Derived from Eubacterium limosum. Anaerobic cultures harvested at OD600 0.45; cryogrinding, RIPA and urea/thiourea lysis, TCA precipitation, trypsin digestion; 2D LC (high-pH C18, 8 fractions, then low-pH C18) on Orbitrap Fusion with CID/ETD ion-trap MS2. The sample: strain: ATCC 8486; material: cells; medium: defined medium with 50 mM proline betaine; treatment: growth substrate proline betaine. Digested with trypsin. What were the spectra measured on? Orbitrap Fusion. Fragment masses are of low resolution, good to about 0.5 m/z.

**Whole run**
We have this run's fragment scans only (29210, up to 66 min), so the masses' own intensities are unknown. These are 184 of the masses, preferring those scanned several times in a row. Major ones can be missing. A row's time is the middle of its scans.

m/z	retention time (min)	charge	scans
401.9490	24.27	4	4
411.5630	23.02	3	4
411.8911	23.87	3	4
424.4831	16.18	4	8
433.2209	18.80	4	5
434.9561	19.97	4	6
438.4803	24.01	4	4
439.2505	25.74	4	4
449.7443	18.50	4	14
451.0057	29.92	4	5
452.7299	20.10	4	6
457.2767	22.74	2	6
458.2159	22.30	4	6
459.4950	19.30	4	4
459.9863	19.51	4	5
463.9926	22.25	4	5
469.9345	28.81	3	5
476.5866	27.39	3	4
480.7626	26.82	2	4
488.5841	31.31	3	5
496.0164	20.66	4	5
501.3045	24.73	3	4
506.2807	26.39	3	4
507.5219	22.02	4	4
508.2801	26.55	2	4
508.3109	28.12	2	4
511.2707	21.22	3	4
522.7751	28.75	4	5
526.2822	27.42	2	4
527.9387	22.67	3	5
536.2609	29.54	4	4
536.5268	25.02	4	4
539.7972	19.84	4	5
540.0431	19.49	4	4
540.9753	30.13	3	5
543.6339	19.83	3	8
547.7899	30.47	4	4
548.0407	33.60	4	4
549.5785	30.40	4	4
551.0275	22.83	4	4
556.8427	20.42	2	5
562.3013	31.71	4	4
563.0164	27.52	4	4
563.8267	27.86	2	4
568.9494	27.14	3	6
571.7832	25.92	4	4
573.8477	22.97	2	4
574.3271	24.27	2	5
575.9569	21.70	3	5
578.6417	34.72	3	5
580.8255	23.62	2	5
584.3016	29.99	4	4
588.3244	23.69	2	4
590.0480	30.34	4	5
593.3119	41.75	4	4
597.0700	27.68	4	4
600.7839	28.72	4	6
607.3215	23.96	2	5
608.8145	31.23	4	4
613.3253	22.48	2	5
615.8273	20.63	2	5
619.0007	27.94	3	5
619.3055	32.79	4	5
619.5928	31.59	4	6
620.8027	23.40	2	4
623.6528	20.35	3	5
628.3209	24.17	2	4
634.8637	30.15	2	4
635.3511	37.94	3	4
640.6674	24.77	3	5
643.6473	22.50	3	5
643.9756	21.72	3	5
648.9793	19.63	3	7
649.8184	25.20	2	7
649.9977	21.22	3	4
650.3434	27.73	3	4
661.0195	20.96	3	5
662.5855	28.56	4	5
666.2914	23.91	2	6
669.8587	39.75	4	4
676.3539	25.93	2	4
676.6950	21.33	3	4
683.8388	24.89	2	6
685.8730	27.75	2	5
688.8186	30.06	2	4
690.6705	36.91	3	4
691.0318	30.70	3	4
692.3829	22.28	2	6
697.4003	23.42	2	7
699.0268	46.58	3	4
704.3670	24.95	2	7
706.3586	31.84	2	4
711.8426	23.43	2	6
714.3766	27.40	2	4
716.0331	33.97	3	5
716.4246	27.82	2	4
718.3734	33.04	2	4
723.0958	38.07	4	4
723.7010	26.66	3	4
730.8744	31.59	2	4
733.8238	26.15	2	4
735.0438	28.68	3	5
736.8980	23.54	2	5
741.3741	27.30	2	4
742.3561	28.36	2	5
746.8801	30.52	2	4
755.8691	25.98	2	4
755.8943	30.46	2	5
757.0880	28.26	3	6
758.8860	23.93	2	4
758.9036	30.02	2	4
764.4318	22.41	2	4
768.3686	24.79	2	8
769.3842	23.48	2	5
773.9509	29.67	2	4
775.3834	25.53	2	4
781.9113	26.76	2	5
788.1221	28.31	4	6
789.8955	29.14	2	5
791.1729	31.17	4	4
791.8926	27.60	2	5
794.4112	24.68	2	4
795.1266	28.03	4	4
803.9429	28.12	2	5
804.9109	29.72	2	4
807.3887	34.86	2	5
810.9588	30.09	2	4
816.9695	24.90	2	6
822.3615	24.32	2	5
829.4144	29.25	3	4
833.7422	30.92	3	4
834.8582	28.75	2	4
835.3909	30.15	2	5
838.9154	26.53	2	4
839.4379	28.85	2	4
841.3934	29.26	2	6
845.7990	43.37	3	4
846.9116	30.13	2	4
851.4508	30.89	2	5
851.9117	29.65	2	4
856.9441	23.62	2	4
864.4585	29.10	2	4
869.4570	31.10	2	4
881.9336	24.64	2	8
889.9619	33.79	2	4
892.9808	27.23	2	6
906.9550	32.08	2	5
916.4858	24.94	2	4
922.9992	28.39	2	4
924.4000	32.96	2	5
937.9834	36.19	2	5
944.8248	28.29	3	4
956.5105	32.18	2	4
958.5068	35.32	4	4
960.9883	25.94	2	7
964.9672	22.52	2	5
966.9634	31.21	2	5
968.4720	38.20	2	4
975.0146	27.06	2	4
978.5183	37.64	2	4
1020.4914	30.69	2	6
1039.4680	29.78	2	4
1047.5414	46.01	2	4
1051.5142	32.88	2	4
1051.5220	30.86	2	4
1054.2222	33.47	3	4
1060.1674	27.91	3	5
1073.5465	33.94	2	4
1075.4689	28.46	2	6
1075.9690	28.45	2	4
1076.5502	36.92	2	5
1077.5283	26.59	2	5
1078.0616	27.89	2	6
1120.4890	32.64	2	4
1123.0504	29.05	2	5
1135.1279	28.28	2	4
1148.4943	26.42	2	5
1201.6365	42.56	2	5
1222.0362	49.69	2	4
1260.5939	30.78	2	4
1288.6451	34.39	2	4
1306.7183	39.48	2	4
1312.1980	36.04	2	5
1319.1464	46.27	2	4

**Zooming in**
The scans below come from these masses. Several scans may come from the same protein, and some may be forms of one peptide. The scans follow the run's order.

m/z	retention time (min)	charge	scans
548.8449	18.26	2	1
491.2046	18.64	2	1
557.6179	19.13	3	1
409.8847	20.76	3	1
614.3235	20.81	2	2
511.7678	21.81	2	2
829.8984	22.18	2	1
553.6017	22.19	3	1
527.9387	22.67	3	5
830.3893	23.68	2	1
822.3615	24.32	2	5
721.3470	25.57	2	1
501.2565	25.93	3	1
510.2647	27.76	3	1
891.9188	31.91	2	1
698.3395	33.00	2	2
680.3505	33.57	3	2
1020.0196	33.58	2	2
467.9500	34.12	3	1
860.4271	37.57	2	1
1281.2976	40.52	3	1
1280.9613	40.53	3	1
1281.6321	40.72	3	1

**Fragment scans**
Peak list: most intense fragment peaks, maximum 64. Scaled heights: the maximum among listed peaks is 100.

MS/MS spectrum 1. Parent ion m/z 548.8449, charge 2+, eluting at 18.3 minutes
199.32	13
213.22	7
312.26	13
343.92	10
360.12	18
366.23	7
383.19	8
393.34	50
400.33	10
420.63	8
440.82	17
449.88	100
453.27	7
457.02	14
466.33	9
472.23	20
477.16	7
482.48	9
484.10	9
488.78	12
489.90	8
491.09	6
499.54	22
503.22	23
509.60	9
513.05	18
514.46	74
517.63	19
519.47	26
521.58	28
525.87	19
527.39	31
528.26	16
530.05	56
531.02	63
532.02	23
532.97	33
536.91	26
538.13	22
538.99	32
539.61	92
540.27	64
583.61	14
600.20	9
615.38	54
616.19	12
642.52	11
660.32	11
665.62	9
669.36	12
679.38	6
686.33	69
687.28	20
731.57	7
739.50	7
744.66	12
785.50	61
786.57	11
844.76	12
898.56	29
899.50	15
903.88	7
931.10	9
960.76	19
Top hit: VVIVATGGKPR - secure, 99%
Protein: Pyridine nucleotide-disulfide oxidoreductase (B2M23_03330, A0AAC9W216)
Ion assignments: [(312.26, "b3"), (343.92, "y7++"), (393.34, "b4-H2O or y8++"), (400.33, "y3"), (449.88, "y9++"), (482.48, "b5"), (499.54, "y10++"), (514.46, "y5"), (539.61, "p-H2O++"), (615.38, "y6"), (616.19, "y6 isotope"), (679.38, "b8-H2O"), (686.33, "y7"), (687.28, "y7 isotope"), (785.50, "y8"), (786.57, "y8 isotope"), (898.56, "y9"), (899.50, "y9 isotope")]

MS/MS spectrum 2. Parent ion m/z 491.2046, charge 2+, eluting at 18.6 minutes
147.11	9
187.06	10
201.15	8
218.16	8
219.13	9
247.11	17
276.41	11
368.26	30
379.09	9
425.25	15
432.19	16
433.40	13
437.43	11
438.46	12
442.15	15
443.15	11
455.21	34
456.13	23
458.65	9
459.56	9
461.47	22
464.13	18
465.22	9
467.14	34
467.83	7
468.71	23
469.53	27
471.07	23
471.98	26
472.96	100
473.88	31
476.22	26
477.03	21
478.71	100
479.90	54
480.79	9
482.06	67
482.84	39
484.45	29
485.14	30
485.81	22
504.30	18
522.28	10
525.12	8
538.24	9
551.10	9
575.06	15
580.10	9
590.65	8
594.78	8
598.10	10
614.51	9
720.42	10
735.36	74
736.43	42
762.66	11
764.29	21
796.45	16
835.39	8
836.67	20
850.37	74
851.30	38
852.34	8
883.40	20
Top hit: MDC(cam)N(deam)EIAK - probable, 95%
Protein: Pyridine nucleotide-disulfide oxidoreductase (B2M23_03330, A0AAC9W216)
Ion assignments: [(147.11, "y1"), (201.15, "y2-NH3"), (218.16, "y2"), (219.13, "a2"), (247.11, "b2"), (368.26, "y6++"), (379.09, "a3"), (482.06, "p-H2O++"), (522.28, "b4"), (735.36, "y6"), (736.43, "y6 isotope"), (764.29, "b6"), (835.39, "b7"), (850.37, "y7"), (851.30, "y7 isotope")]

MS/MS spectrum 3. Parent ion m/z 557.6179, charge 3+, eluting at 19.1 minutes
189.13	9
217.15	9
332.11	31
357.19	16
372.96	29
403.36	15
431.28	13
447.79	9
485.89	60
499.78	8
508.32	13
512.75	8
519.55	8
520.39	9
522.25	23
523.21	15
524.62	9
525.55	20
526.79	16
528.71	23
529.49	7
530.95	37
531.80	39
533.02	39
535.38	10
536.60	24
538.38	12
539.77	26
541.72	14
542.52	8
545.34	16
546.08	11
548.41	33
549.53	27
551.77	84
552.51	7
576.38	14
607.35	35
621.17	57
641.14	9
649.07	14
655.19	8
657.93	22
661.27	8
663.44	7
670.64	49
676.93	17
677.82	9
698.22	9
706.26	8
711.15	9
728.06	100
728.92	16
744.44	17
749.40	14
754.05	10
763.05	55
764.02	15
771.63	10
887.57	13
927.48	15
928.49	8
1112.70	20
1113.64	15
Top hit: SEDVKPAAEHSYPLK - secure, 99%
Protein: 1,4-alpha-glucan branching enzyme (B2M23_00610, A0AAC9QRB9)
Ion assignments: [(189.13, "a2"), (217.15, "b2"), (332.11, "b3"), (357.19, "y3"), (372.96, "y6++"), (431.28, "b4"), (485.89, "y13+++"), (508.32, "y9++"), (520.39, "y4"), (533.02, "b10++"), (551.77, "p-H2O+++"), (576.38, "b11++"), (607.35, "y5"), (621.17, "y11++"), (657.93, "b12++"), (661.27, "y12-H2O++"), (670.64, "y12++"), (706.26, "b13++"), (728.06, "y13++"), (744.44, "y6"), (754.05, "b14-H2O++"), (763.05, "b14++"), (927.48, "b9"), (928.49, "b9 isotope"), (1112.70, "y10"), (1113.64, "y10 isotope")]

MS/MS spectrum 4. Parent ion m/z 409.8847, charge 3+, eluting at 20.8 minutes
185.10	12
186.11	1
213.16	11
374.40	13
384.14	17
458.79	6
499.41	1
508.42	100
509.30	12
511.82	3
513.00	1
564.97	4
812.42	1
Top hit: VIVSVMHEEGK - secure, 99%
Protein: Pyridine nucleotide-disulfide oxidoreductase (B2M23_03330, A0AAC9W216)
Ion assignments: [(185.10, "a2"), (213.16, "b2"), (384.14, "b7++"), (458.79, "y8++"), (508.42, "y9++"), (564.97, "y10++")]

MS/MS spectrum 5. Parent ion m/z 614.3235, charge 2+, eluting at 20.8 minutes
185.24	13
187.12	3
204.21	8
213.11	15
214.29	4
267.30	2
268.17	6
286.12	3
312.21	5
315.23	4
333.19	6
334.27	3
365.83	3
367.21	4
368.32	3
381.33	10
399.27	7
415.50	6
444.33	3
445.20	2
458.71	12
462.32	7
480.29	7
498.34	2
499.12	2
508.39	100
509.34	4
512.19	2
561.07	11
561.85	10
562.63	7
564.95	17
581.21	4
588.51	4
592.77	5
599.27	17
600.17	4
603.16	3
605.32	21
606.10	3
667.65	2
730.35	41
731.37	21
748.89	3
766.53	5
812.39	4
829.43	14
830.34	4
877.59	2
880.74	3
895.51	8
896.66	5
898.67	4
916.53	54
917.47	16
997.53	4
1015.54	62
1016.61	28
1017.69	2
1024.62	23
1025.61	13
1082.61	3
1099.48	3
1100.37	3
The same neutral mass as scan 4, in a different charge state and at about the same time. Shared peaks include that scan's b2, y8++, y9++ and y10++.
Top hit: VIVSVMHEEGK - secure, 99%
Protein: Pyridine nucleotide-disulfide oxidoreductase (B2M23_03330, A0AAC9W216)
Ion assignments: [(185.24, "a2"), (187.12, "y2-NH3"), (204.21, "y2"), (213.11, "b2"), (312.21, "b3"), (315.23, "y3-H2O"), (333.19, "y3"), (365.83, "y6++"), (381.33, "b4-H2O"), (399.27, "b4"), (444.33, "y4-H2O"), (458.71, "y8++"), (462.32, "y4"), (480.29, "b5-H2O"), (498.34, "b5"), (508.39, "y9++"), (564.95, "y10++"), (581.21, "y5-H2O"), (599.27, "y5"), (600.17, "y5 isotope"), (605.32, "p-H2O++"), (730.35, "y6"), (731.37, "y6 isotope"), (766.53, "b7"), (812.39, "y7-NH3"), (829.43, "y7"), (830.34, "y7 isotope"), (877.59, "b8-H2O"), (895.51, "b8"), (896.66, "b8 isotope"), (916.53, "y8"), (917.47, "y8 isotope"), (997.53, "y9-H2O"), (1015.54, "y9"), (1016.61, "y9 isotope"), (1024.62, "b9"), (1025.61, "b9 isotope")]

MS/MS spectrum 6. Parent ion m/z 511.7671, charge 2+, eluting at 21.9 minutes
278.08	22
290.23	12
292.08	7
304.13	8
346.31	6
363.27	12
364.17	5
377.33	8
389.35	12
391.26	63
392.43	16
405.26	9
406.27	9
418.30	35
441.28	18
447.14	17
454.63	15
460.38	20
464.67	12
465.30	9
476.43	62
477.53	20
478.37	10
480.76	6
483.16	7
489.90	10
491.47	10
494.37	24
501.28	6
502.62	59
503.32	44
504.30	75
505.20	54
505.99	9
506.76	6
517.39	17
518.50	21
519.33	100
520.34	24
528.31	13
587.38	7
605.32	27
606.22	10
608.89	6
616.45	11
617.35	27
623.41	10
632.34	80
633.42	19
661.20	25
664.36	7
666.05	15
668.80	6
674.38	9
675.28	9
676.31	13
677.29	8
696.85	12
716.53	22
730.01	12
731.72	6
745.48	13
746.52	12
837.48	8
Top hit: GGYLITNER - secure, 99%
Protein: Pyridine nucleotide-disulfide oxidoreductase (B2M23_03330, A0AAC9W216)
Ion assignments: [(278.08, "b3"), (304.13, "y2"), (391.26, "b4"), (392.43, "b4 isotope"), (418.30, "y3"), (501.28, "y4-H2O"), (502.62, "p-H2O++"), (504.30, "b5"), (519.33, "y4"), (520.34, "y4 isotope"), (587.38, "b6-H2O"), (605.32, "b6"), (606.22, "b6 isotope"), (632.34, "y5"), (633.42, "y5 isotope"), (745.48, "y6")]

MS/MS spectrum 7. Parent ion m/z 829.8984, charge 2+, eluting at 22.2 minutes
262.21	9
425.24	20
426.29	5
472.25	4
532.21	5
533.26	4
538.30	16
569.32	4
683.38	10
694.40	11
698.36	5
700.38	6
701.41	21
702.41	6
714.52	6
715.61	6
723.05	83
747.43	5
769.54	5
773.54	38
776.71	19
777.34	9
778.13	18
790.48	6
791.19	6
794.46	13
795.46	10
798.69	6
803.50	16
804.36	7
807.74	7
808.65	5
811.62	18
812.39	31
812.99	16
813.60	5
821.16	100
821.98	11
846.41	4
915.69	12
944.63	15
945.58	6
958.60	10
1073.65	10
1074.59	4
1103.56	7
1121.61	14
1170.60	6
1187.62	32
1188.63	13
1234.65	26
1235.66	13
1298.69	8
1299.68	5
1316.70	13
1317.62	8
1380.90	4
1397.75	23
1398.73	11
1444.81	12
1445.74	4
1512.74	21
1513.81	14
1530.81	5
Top hit: LTGAENEDKYLYDK - secure, 99%
Protein: Pyridine nucleotide-disulfide oxidoreductase (B2M23_03330, A0AAC9W216)
Ion assignments: [(262.21, "y2"), (425.24, "y3"), (426.29, "y3 isotope"), (472.25, "b5"), (538.30, "y4"), (569.32, "b6-NH3"), (683.38, "y5-H2O"), (694.40, "y11++"), (698.36, "b7-NH3"), (701.41, "y5"), (702.41, "y5 isotope"), (723.05, "y12++"), (773.54, "y13++"), (812.39, "b8-H2O"), (821.16, "p-H2O++"), (944.63, "y7"), (945.58, "y7 isotope"), (958.60, "b9"), (1073.65, "y8"), (1074.59, "y8 isotope"), (1103.56, "b10-H2O"), (1121.61, "b10"), (1170.60, "y9-NH3"), (1187.62, "y9"), (1188.63, "y9 isotope"), (1234.65, "b11"), (1235.66, "b11 isotope"), (1298.69, "y10-H2O"), (1316.70, "y10"), (1317.62, "y10 isotope"), (1397.75, "b12"), (1398.73, "b12 isotope"), (1444.81, "y12"), (1445.74, "y12 isotope"), (1512.74, "b13"), (1513.81, "b13 isotope")]

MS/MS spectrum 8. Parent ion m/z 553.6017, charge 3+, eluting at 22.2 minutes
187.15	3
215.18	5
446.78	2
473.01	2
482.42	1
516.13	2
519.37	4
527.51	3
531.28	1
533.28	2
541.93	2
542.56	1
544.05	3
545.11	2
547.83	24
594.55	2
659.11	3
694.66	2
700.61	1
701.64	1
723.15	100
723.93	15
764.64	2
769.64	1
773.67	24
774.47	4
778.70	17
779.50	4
Same neutral mass as scan 7, at another charge and at about the same time. Recurring here: that scan's y11++, y12++ and y13++.
Top hit: LTGAENEDKYLYDK - secure, 99%
Protein: Pyridine nucleotide-disulfide oxidoreductase (B2M23_03330, A0AAC9W216)
Ion assignments: [(187.15, "a2"), (215.18, "b2"), (473.01, "y7++"), (547.83, "p-H2O+++"), (659.11, "y10++"), (694.66, "y11++"), (723.15, "y12++"), (773.67, "y13++")]

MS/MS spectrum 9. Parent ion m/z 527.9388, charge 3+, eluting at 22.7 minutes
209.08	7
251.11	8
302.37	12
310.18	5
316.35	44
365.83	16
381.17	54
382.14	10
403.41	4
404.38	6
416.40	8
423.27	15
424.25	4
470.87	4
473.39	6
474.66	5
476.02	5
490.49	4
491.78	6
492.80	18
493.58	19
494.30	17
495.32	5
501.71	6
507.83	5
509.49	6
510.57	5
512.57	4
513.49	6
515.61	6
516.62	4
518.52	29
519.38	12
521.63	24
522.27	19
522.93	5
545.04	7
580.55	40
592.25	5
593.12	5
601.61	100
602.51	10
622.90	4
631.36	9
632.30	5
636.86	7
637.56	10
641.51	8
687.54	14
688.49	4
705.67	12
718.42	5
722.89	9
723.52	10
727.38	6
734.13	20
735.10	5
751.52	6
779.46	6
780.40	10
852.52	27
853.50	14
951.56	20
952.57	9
Top hit: HAGDLHVTNVDIYK - secure, 99%
Protein: Pyridine nucleotide-disulfide oxidoreductase (B2M23_03330, A0AAC9W216)
Ion assignments: [(209.08, "b2"), (310.18, "y2"), (316.35, "b6++"), (365.83, "b7++"), (381.17, "b4"), (382.14, "b4 isotope"), (416.40, "b8++"), (423.27, "y3"), (424.25, "y3 isotope"), (494.30, "b5"), (495.32, "b5 isotope"), (522.27, "p-H2O+++"), (522.93, "b10++"), (545.04, "y9++"), (580.55, "b11++"), (601.61, "y10++"), (631.36, "b6"), (632.30, "b6 isotope"), (636.86, "b12++"), (687.54, "y12++"), (718.42, "b13++"), (722.89, "y13++"), (751.52, "y6"), (852.52, "y7"), (853.50, "y7 isotope"), (951.56, "y8"), (952.57, "y8 isotope")]

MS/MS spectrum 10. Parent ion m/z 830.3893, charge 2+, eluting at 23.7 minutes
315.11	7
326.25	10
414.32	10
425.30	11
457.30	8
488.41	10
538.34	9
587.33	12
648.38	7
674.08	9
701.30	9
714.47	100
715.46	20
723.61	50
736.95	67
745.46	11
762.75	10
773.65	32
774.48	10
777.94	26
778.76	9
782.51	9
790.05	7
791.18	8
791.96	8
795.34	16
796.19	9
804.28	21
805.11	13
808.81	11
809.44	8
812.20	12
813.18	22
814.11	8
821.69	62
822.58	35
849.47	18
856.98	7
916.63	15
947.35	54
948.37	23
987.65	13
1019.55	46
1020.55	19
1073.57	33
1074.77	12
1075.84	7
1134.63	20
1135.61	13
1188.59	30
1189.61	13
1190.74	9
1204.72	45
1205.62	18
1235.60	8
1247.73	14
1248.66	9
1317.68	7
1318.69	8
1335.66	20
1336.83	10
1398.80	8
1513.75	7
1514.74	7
Against scan 7, this peptide measures about 0.98 Da heavier. Recurring here: scan 7's y3, y4, y5, y8 and y13++.
Top hit: LTGAEN(deam)EDKYLYDK - secure, 98%
Protein: Pyridine nucleotide-disulfide oxidoreductase (B2M23_03330, A0AAC9W216)
Ion assignments: [(315.11, "a4"), (425.30, "y3"), (538.34, "y4"), (587.33, "b6"), (701.30, "y5"), (714.47, "y12-H2O++"), (723.61, "y12++"), (773.65, "y13++"), (813.18, "b8-H2O"), (814.11, "b8-H2O isotope"), (821.69, "p-H2O++"), (1073.57, "y8"), (1188.59, "y9"), (1189.61, "y9 isotope"), (1235.60, "b11"), (1317.68, "y10"), (1398.80, "b12"), (1513.75, "b13"), (1514.74, "b13 isotope")]

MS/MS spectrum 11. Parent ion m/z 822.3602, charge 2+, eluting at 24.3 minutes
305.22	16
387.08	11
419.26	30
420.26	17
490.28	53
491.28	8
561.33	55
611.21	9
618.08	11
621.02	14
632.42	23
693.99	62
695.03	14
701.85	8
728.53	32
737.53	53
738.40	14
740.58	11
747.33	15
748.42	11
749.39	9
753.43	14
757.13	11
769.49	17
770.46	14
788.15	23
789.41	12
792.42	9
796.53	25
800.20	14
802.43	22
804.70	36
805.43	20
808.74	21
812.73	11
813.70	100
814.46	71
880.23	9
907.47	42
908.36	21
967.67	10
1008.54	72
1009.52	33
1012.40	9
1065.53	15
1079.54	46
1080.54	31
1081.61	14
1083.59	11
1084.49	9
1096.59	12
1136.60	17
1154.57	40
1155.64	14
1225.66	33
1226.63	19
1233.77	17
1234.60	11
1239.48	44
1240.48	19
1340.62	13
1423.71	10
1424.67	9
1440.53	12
Top hit: GISFC(cam)ATC(cam)DAAANTGK - secure, 99%
Protein: Pyridine nucleotide-disulfide oxidoreductase (B2M23_03330, A0AAC9W216)
Ion assignments: [(305.22, "y3"), (419.26, "y4"), (490.28, "y5"), (491.28, "y5 isotope"), (561.33, "y6"), (632.42, "y7"), (693.99, "y13++"), (737.53, "y14++ or b7"), (747.33, "y8"), (813.70, "p-H2O++"), (907.47, "y9"), (908.36, "y9 isotope"), (1008.54, "y10"), (1009.52, "y10 isotope"), (1012.40, "b9"), (1065.53, "b10-H2O"), (1079.54, "y11"), (1080.54, "y11 isotope"), (1083.59, "b10"), (1084.49, "b10 isotope"), (1136.60, "b11-H2O"), (1154.57, "b11"), (1155.64, "b11 isotope"), (1225.66, "b12"), (1226.63, "b12 isotope"), (1239.48, "y12"), (1240.48, "y12 isotope"), (1423.71, "b14-NH3"), (1424.67, "b14-NH3 isotope"), (1440.53, "b14")]

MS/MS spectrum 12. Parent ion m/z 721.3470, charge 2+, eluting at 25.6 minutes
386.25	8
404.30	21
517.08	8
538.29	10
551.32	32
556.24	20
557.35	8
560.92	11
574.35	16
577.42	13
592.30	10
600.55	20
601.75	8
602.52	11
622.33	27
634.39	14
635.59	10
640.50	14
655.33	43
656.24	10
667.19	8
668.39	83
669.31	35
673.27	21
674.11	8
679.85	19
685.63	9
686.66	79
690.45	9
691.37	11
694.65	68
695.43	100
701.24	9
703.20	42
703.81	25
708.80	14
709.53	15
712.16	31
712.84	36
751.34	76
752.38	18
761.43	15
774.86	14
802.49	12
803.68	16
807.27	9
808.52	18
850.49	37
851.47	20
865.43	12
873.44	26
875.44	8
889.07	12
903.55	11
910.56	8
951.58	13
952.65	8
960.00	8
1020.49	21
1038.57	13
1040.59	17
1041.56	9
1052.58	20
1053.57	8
Top hit: ELM(ox)TTVEAFQEK - secure, 99%
Protein: Pyridine nucleotide-disulfide oxidoreductase (B2M23_03330, A0AAC9W216)
Ion assignments: [(386.25, "y3-H2O"), (404.30, "y3"), (551.32, "y4"), (574.35, "b5-H2O"), (592.30, "b5"), (600.55, "y10++"), (622.33, "y5"), (673.27, "b6-H2O"), (674.11, "b6-H2O isotope"), (691.37, "b6"), (712.84, "p-H2O++"), (751.34, "y6"), (752.38, "y6 isotope"), (802.49, "b7-H2O"), (850.49, "y7"), (851.47, "y7 isotope"), (873.44, "b8-H2O"), (951.58, "y8"), (952.65, "y8 isotope"), (1020.49, "b9-H2O"), (1038.57, "b9"), (1052.58, "y9"), (1053.57, "y9 isotope")]

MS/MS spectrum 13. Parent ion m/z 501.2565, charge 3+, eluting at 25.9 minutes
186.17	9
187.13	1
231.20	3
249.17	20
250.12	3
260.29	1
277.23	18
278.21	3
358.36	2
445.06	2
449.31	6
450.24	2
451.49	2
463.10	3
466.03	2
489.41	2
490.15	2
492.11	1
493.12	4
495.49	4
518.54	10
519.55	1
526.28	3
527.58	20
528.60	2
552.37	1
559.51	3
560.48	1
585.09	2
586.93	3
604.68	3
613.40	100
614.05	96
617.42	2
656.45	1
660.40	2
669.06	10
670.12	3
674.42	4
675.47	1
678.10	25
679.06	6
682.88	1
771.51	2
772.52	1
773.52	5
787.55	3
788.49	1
Top hit: FEGDEHLDTVVLK - secure, 99%
Protein: Pyridine nucleotide-disulfide oxidoreductase (B2M23_03330, A0AAC9W216)
Ion assignments: [(249.17, "a2"), (277.23, "b2"), (449.31, "b4"), (450.24, "b4 isotope"), (518.54, "y9-H2O++"), (527.58, "y9++"), (559.51, "y5"), (560.48, "y5 isotope"), (613.40, "y11++"), (669.06, "y12-H2O++"), (674.42, "y6"), (675.47, "y6 isotope"), (678.10, "y12++"), (787.55, "y7"), (788.49, "y7 isotope")]

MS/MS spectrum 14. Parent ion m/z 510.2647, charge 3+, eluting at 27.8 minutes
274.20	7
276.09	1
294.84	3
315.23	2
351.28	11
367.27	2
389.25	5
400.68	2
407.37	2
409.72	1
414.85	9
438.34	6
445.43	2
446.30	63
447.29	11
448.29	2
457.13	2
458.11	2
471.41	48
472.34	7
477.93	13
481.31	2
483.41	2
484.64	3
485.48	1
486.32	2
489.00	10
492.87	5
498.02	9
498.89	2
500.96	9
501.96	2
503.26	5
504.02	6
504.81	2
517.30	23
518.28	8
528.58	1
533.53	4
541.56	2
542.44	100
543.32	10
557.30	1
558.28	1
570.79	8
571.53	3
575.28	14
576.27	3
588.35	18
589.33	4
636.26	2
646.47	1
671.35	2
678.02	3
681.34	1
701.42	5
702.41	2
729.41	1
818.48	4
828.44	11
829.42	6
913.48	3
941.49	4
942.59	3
Top hit: METNVPGVLAAGDVR - secure, 99%
Protein: Pyridine nucleotide-disulfide oxidoreductase (B2M23_03330, A0AAC9W216)
Ion assignments: [(274.20, "y2"), (351.28, "y7++"), (389.25, "y3"), (414.85, "b8++"), (446.30, "y4"), (447.29, "y4 isotope"), (471.41, "b9++"), (477.93, "y10++"), (498.02, "b10-H2O++"), (517.30, "y5"), (542.44, "b11++"), (570.79, "b12++"), (575.28, "b5"), (576.27, "b5 isotope"), (588.35, "y6"), (589.33, "y6 isotope"), (678.02, "b14++"), (701.42, "y7"), (702.41, "y7 isotope"), (828.44, "b8"), (829.42, "b8 isotope"), (941.49, "b9"), (942.59, "b9 isotope")]

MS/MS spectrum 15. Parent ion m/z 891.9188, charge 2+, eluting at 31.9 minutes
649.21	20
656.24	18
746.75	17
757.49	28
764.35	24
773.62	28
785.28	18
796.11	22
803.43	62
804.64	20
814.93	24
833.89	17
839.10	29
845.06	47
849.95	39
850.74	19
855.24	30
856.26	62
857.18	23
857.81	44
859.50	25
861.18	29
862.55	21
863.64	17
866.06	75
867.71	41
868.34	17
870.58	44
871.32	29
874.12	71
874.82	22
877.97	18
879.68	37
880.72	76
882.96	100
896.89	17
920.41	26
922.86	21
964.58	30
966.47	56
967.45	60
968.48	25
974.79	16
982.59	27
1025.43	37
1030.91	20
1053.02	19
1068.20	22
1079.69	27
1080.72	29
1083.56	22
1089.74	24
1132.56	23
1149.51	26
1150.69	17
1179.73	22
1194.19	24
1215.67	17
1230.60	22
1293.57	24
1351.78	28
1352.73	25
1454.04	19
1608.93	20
Top hit: MDAISNALYWQGDAAR as its M+1 isotope - favoured, 75%
Protein: 1,4-alpha-glucan branching enzyme (B2M23_00610, A0AAC9QRB9), if the peptide is right
Ion assignments: [(803.43, "y7"), (966.47, "y8"), (1079.69, "y9"), (1293.57, "b11"), (1351.78, "y12"), (1352.73, "y12 isotope")]

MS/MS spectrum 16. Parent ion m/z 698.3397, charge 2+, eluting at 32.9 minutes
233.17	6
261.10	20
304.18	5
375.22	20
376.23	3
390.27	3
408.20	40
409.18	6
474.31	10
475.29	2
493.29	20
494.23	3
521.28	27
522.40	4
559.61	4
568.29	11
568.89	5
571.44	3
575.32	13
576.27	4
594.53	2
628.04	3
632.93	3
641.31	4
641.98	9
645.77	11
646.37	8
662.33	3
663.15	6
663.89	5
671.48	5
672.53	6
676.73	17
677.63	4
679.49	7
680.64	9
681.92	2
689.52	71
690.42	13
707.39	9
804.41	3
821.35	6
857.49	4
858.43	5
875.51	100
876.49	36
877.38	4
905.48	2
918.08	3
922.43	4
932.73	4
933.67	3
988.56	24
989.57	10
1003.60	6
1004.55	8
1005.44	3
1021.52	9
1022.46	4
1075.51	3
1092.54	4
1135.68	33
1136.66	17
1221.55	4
Top hit: MEFIWNTVAER - secure, 99%
Protein: Pyridine nucleotide-disulfide oxidoreductase (B2M23_03330, A0AAC9W216)
Ion assignments: [(233.17, "a2"), (261.10, "b2"), (304.18, "y2"), (375.22, "y3"), (376.23, "y3 isotope"), (390.27, "b3-H2O"), (408.20, "b3"), (409.18, "b3 isotope"), (474.31, "y4"), (475.29, "y4 isotope"), (493.29, "a4"), (521.28, "b4"), (522.40, "b4 isotope"), (568.29, "y9++"), (575.32, "y5"), (576.27, "y5 isotope"), (632.93, "y10++"), (671.48, "y6-H2O"), (707.39, "b5"), (804.41, "b6-NH3"), (821.35, "b6"), (857.49, "y7-H2O"), (858.43, "y7-NH3"), (875.51, "y7"), (876.49, "y7 isotope"), (905.48, "b7-NH3"), (922.43, "b7"), (988.56, "y8"), (989.57, "y8 isotope"), (1003.60, "b8-H2O"), (1004.55, "b8-NH3"), (1005.44, "b8-NH3 isotope"), (1021.52, "b8"), (1022.46, "b8 isotope"), (1075.51, "b9-NH3"), (1092.54, "b9"), (1135.68, "y9"), (1136.66, "y9 isotope"), (1221.55, "b10")]

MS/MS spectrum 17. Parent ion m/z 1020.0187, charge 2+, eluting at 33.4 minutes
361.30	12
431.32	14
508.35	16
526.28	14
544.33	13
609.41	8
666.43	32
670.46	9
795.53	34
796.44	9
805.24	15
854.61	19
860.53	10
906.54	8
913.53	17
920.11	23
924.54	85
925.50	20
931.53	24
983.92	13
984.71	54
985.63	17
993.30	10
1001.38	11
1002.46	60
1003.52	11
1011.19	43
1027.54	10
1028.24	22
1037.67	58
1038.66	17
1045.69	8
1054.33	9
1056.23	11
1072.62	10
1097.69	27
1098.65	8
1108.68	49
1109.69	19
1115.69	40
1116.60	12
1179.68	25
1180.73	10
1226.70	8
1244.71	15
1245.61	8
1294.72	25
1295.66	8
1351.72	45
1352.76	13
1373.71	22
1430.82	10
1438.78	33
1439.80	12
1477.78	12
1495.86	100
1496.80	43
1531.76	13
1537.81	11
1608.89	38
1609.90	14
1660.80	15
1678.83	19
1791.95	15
Top hit: TVMVIGSGDAAIEEGTFLTK - secure, 99%
Protein: Pyridine nucleotide-disulfide oxidoreductase (B2M23_03330, A0AAC9W216)
Ion assignments: [(361.30, "y3"), (431.32, "b4"), (508.35, "y4"), (526.28, "b5-H2O"), (544.33, "b5"), (609.41, "y5"), (666.43, "y6"), (670.46, "b7-H2O"), (795.53, "y7"), (796.44, "y7 isotope"), (805.24, "y16++"), (854.61, "y17++"), (860.53, "b9"), (906.54, "y8-H2O"), (913.53, "b10-H2O"), (920.11, "y18++"), (924.54, "y8"), (925.50, "y8 isotope"), (931.53, "b10"), (1002.46, "b11"), (1003.52, "b11 isotope"), (1011.19, "p-H2O++"), (1037.67, "y9"), (1038.66, "y9 isotope"), (1097.69, "b12-H2O"), (1108.68, "y10"), (1109.69, "y10 isotope"), (1115.69, "b12"), (1116.60, "b12 isotope"), (1179.68, "y11"), (1180.73, "y11 isotope"), (1226.70, "b13-H2O"), (1244.71, "b13"), (1245.61, "b13 isotope"), (1294.72, "y12"), (1295.66, "y12 isotope"), (1351.72, "y13"), (1352.76, "y13 isotope"), (1373.71, "b14"), (1430.82, "b15"), (1438.78, "y14"), (1439.80, "y14 isotope"), (1477.78, "y15-H2O"), (1495.86, "y15"), (1496.80, "y15 isotope"), (1531.76, "b16"), (1608.89, "y16"), (1609.90, "y16 isotope"), (1660.80, "b17-H2O"), (1678.83, "b17"), (1791.95, "b18")]

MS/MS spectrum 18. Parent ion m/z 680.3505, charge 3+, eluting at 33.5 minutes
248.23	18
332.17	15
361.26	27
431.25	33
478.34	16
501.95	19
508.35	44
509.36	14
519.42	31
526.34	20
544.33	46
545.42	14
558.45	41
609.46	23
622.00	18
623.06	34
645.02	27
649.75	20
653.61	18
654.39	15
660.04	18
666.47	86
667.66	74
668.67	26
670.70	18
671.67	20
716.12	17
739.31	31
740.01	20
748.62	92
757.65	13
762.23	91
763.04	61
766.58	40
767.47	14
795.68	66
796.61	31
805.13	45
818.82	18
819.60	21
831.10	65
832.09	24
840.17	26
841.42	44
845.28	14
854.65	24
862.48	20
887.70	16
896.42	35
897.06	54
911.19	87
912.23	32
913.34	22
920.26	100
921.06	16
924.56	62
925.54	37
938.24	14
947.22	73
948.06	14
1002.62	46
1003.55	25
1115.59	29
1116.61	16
The same neutral mass as scan 17, in a different charge state and at about the same time. Recurring here: scan 17's y4, y5, y6, y7, y8, y16++, y17++ and y18++.
Top hit: TVMVIGSGDAAIEEGTFLTK - secure, 99%
Protein: Pyridine nucleotide-disulfide oxidoreductase (B2M23_03330, A0AAC9W216)
Ion assignments: [(248.23, "y2"), (332.17, "b3"), (361.26, "y3"), (431.25, "b4"), (501.95, "b11++"), (508.35, "y4"), (509.36, "y4 isotope"), (519.42, "y9++"), (526.34, "b5-H2O"), (544.33, "b5"), (545.42, "b5 isotope"), (558.45, "b12++"), (609.46, "y5"), (623.06, "b13++"), (666.47, "y6"), (716.12, "b15++"), (748.62, "y15++"), (757.65, "b16-H2O++"), (766.58, "b16++"), (795.68, "y7"), (796.61, "y7 isotope"), (805.13, "y16++"), (831.10, "b17-H2O++"), (840.17, "b17++"), (854.65, "y17++"), (887.70, "b18-H2O++"), (896.42, "b18++"), (920.26, "y18++"), (924.56, "y8"), (925.54, "y8 isotope"), (938.24, "b19-H2O++"), (947.22, "b19++"), (1002.62, "b11"), (1003.55, "b11 isotope"), (1115.59, "b12"), (1116.61, "b12 isotope")]

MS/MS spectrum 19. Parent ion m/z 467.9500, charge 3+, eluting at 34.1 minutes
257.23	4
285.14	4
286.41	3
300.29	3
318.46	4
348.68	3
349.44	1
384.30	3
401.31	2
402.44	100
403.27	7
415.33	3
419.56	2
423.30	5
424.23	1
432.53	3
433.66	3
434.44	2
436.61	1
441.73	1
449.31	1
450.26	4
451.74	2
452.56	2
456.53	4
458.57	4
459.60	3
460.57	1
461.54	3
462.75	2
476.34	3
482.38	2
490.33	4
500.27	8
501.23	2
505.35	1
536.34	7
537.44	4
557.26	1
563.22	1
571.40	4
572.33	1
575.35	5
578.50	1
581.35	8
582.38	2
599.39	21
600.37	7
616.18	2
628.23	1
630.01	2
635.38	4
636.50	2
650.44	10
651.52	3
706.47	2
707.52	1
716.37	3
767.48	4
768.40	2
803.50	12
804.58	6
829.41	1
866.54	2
Top hit: LGISEVPAVLYIK - secure, 99%
Protein: Pyridine nucleotide-disulfide oxidoreductase (B2M23_03330, A0AAC9W216)
Ion assignments: [(348.68, "b7++"), (402.44, "y7++"), (423.30, "y3"), (424.23, "y3 isotope"), (490.33, "b10++"), (500.27, "b5"), (501.23, "b5 isotope"), (536.34, "y4"), (581.35, "b6-H2O"), (582.38, "b6-H2O isotope"), (599.39, "b6"), (600.37, "b6 isotope"), (635.38, "y5"), (636.50, "y5 isotope"), (706.47, "y6"), (707.52, "y6 isotope"), (767.48, "b8"), (768.40, "b8 isotope"), (803.50, "y7"), (804.58, "y7 isotope"), (866.54, "b9")]

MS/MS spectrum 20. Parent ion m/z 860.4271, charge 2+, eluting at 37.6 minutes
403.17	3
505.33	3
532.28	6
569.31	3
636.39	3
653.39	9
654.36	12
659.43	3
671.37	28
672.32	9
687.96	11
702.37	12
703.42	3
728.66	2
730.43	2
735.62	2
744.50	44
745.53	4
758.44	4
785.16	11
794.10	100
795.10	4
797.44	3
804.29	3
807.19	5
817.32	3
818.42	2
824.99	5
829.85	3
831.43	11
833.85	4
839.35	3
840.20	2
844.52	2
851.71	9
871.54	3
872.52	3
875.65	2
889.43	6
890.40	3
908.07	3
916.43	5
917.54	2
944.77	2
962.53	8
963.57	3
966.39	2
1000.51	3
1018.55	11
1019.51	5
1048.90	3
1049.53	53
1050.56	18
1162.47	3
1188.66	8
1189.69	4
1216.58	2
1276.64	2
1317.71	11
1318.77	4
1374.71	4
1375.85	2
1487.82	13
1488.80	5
Top hit: TLTQNISMEGLEGLVD - secure, 99%
Protein: Pyridine nucleotide-disulfide oxidoreductase (B2M23_03330, A0AAC9W216)
Ion assignments: [(403.17, "y4"), (532.28, "y5"), (653.39, "b6-H2O"), (654.36, "b6-NH3"), (671.37, "b6"), (672.32, "b6 isotope"), (702.37, "y7"), (703.42, "y7 isotope"), (730.43, "a7"), (758.44, "b7"), (831.43, "y8"), (851.71, "p-H2O++"), (871.54, "b8-H2O"), (889.43, "b8"), (890.40, "b8 isotope"), (962.53, "y9"), (963.57, "y9 isotope"), (1000.51, "b9-H2O"), (1018.55, "b9"), (1019.51, "b9 isotope"), (1049.53, "y10"), (1050.56, "y10 isotope"), (1188.66, "b11"), (1189.69, "b11 isotope"), (1276.64, "y12"), (1317.71, "b12"), (1318.77, "b12 isotope"), (1374.71, "b13"), (1375.85, "b13 isotope"), (1487.82, "b14")]

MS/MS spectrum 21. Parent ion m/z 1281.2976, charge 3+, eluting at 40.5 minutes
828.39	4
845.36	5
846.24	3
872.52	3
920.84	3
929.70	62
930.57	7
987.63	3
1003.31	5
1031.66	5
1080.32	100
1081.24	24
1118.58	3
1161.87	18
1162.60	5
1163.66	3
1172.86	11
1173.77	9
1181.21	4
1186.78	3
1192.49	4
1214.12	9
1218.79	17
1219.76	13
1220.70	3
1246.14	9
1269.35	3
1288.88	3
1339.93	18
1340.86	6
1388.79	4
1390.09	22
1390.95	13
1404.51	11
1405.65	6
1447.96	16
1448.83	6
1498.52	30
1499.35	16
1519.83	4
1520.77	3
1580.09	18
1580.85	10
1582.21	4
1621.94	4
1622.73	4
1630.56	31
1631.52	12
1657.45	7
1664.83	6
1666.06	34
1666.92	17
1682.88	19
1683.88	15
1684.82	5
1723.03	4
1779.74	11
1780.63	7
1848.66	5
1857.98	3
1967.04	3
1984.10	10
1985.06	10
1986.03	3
Top hit: ALVGGLATYTSEIEN(deam)YPGFPAGSSGLGLMDLFHEQAK - uncertain, 45% / ALVGGLATYTSEIENYPGFPAGSSGLGLMDLFHEQAK as its M+1 isotope - uncertain, 45%
Protein: Pyridine nucleotide-disulfide oxidoreductase (B2M23_03330, A0AAC9W216)
Ion assignments (first sequence): [(828.39, "b9-H2O"), (872.52, "y7"), (929.70, "y18++"), (987.63, "y8"), (1003.31, "y19++"), (1031.66, "y20++"), (1080.32, "y21++"), (1118.58, "y9"), (1161.87, "y22++"), (1192.49, "b24++"), (1214.12, "y35-H2O+++"), (1339.93, "y25++"), (1404.51, "y26++"), (1447.96, "y27++"), (1498.52, "y28++"), (1580.09, "y29++"), (1630.56, "y30++"), (1666.06, "y31++"), (1723.03, "y32++"), (1779.74, "y34++"), (1848.66, "b36++"), (1857.98, "y18")]

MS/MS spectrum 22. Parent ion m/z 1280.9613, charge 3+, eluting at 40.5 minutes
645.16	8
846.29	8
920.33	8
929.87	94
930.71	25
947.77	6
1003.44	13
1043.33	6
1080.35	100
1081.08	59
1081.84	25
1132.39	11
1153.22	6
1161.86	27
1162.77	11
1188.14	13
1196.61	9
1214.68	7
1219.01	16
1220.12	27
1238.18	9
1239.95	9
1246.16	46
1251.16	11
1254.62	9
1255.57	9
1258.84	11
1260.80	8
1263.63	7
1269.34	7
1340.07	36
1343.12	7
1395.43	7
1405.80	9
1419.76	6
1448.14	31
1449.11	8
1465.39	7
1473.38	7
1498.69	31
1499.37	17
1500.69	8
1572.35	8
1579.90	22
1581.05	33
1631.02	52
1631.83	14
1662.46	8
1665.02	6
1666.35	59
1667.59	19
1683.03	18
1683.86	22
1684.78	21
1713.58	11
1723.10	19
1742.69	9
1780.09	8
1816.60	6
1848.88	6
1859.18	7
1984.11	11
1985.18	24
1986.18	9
Top hit: ALVGGLATYTSEIENYPGFPAGSSGLGLMDLFHEQAK - probable, 90%
Protein: Pyridine nucleotide-disulfide oxidoreductase (B2M23_03330, A0AAC9W216)
Ion assignments: [(645.16, "y11++"), (846.29, "b9"), (929.87, "y18++"), (1003.44, "y19++"), (1080.35, "y21++"), (1161.86, "y22++"), (1214.68, "y10-NH3"), (1219.01, "y23++"), (1340.07, "y25++"), (1405.80, "b14"), (1448.14, "y27++"), (1498.69, "y28++"), (1579.90, "y29++"), (1683.86, "b33++"), (1984.11, "b19")]

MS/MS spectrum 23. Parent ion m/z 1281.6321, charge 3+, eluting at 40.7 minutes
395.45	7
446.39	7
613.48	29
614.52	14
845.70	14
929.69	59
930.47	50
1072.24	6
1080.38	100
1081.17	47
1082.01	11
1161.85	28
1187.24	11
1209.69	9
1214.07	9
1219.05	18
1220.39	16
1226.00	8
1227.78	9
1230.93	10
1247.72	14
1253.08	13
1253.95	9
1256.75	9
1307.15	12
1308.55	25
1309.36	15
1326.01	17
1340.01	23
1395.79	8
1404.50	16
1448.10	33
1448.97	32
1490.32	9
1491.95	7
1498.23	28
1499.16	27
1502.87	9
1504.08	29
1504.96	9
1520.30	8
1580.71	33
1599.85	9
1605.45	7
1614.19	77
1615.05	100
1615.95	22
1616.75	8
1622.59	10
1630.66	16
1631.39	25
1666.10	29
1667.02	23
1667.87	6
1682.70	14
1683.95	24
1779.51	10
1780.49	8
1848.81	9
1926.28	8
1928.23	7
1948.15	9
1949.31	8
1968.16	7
Top hit: ALVGGLATYTSEIEN(deam)YPGFPAGSSGLGLMDLFHEQAK as its M+1 isotope - uncertain, 55% / ALVGGLATYTSEIENYPGFPAGSSGLGLMDLFHEQ(deam)AK as its M+1 isotope - outside chance, 25% / ALVGGLATYTSEIENYPGFPAGSSGLGLMDLFHEQAK as its M+2 isotope - outside chance, 10%
Protein: Pyridine nucleotide-disulfide oxidoreductase (B2M23_03330, A0AAC9W216)
Ion assignments (first sequence): [(845.70, "y16++"), (929.69, "y18++"), (1080.38, "y21++"), (1161.85, "y22++"), (1187.24, "y34+++"), (1219.05, "y23++"), (1340.01, "y25++"), (1395.79, "y26-H2O++"), (1404.50, "y26++"), (1448.10, "y27++"), (1502.87, "b15-H2O"), (1580.71, "y29++"), (1630.66, "y30++"), (1666.10, "y31++"), (1683.95, "b16"), (1848.81, "b36++")]

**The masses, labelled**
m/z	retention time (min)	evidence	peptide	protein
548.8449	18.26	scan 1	VVIVATGGKPR	Pyridine nucleotide-disulfide oxidoreductase (A0AAC9W216)
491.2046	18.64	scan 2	MDC(cam)N(deam)EIAK	Pyridine nucleotide-disulfide oxidoreductase (A0AAC9W216)
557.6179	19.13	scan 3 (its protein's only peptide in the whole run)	SEDVKPAAEHSYPLK	1,4-alpha-glucan branching enzyme (A0AAC9QRB9) (rests on one peptide)
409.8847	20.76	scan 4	VIVSVMHEEGK	Pyridine nucleotide-disulfide oxidoreductase (A0AAC9W216)
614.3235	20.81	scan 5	VIVSVMHEEGK	Pyridine nucleotide-disulfide oxidoreductase (A0AAC9W216)
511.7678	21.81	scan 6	GGYLITNER	Pyridine nucleotide-disulfide oxidoreductase (A0AAC9W216)
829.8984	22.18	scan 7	LTGAENEDKYLYDK	Pyridine nucleotide-disulfide oxidoreductase (A0AAC9W216)
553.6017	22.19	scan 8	LTGAENEDKYLYDK	Pyridine nucleotide-disulfide oxidoreductase (A0AAC9W216)
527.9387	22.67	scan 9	HAGDLHVTNVDIYK	Pyridine nucleotide-disulfide oxidoreductase (A0AAC9W216)
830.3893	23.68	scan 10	LTGAEN(deam)EDKYLYDK	Pyridine nucleotide-disulfide oxidoreductase (A0AAC9W216)
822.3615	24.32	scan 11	GISFC(cam)ATC(cam)DAAANTGK	Pyridine nucleotide-disulfide oxidoreductase (A0AAC9W216)
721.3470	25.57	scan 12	ELM(ox)TTVEAFQEK	Pyridine nucleotide-disulfide oxidoreductase (A0AAC9W216)
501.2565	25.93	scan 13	FEGDEHLDTVVLK	Pyridine nucleotide-disulfide oxidoreductase (A0AAC9W216)
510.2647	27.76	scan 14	METNVPGVLAAGDVR	Pyridine nucleotide-disulfide oxidoreductase (A0AAC9W216)
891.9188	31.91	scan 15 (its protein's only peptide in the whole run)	MDAISNALYWQGDAAR as its M+1 isotope (uncertain)	1,4-alpha-glucan branching enzyme (A0AAC9QRB9), if the peptide is right (rests on one peptide)
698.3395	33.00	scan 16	MEFIWNTVAER	Pyridine nucleotide-disulfide oxidoreductase (A0AAC9W216)
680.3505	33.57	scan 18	TVMVIGSGDAAIEEGTFLTK	Pyridine nucleotide-disulfide oxidoreductase (A0AAC9W216)
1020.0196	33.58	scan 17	TVMVIGSGDAAIEEGTFLTK	Pyridine nucleotide-disulfide oxidoreductase (A0AAC9W216)
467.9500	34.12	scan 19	LGISEVPAVLYIK	Pyridine nucleotide-disulfide oxidoreductase (A0AAC9W216)
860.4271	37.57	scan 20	TLTQNISMEGLEGLVD	Pyridine nucleotide-disulfide oxidoreductase (A0AAC9W216)
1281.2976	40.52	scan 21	ALVGGLATYTSEIEN(deam)YPGFPAGSSGLGLMDLFHEQAK (uncertain)	Pyridine nucleotide-disulfide oxidoreductase (A0AAC9W216)
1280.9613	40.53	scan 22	ALVGGLATYTSEIENYPGFPAGSSGLGLMDLFHEQAK	Pyridine nucleotide-disulfide oxidoreductase (A0AAC9W216)
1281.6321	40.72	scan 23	ALVGGLATYTSEIEN(deam)YPGFPAGSSGLGLMDLFHEQAK as its M+1 isotope (uncertain)	Pyridine nucleotide-disulfide oxidoreductase (A0AAC9W216)

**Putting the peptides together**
- Scans 1, 2, 4, 5, 6, 7, 8, 9, 10, 11, 12, 13, 14, 16, 17, 18, 19, 20, 21, 22 and 23: 15 peptides of Pyridine nucleotide-disulfide oxidoreductase (B2M23_03330, A0AAC9W216). These scans cover residues 39-75, 109-169, 174-192, 201-224, 261-284, 340-365, 373-385 and 392-407 of its 407 residues.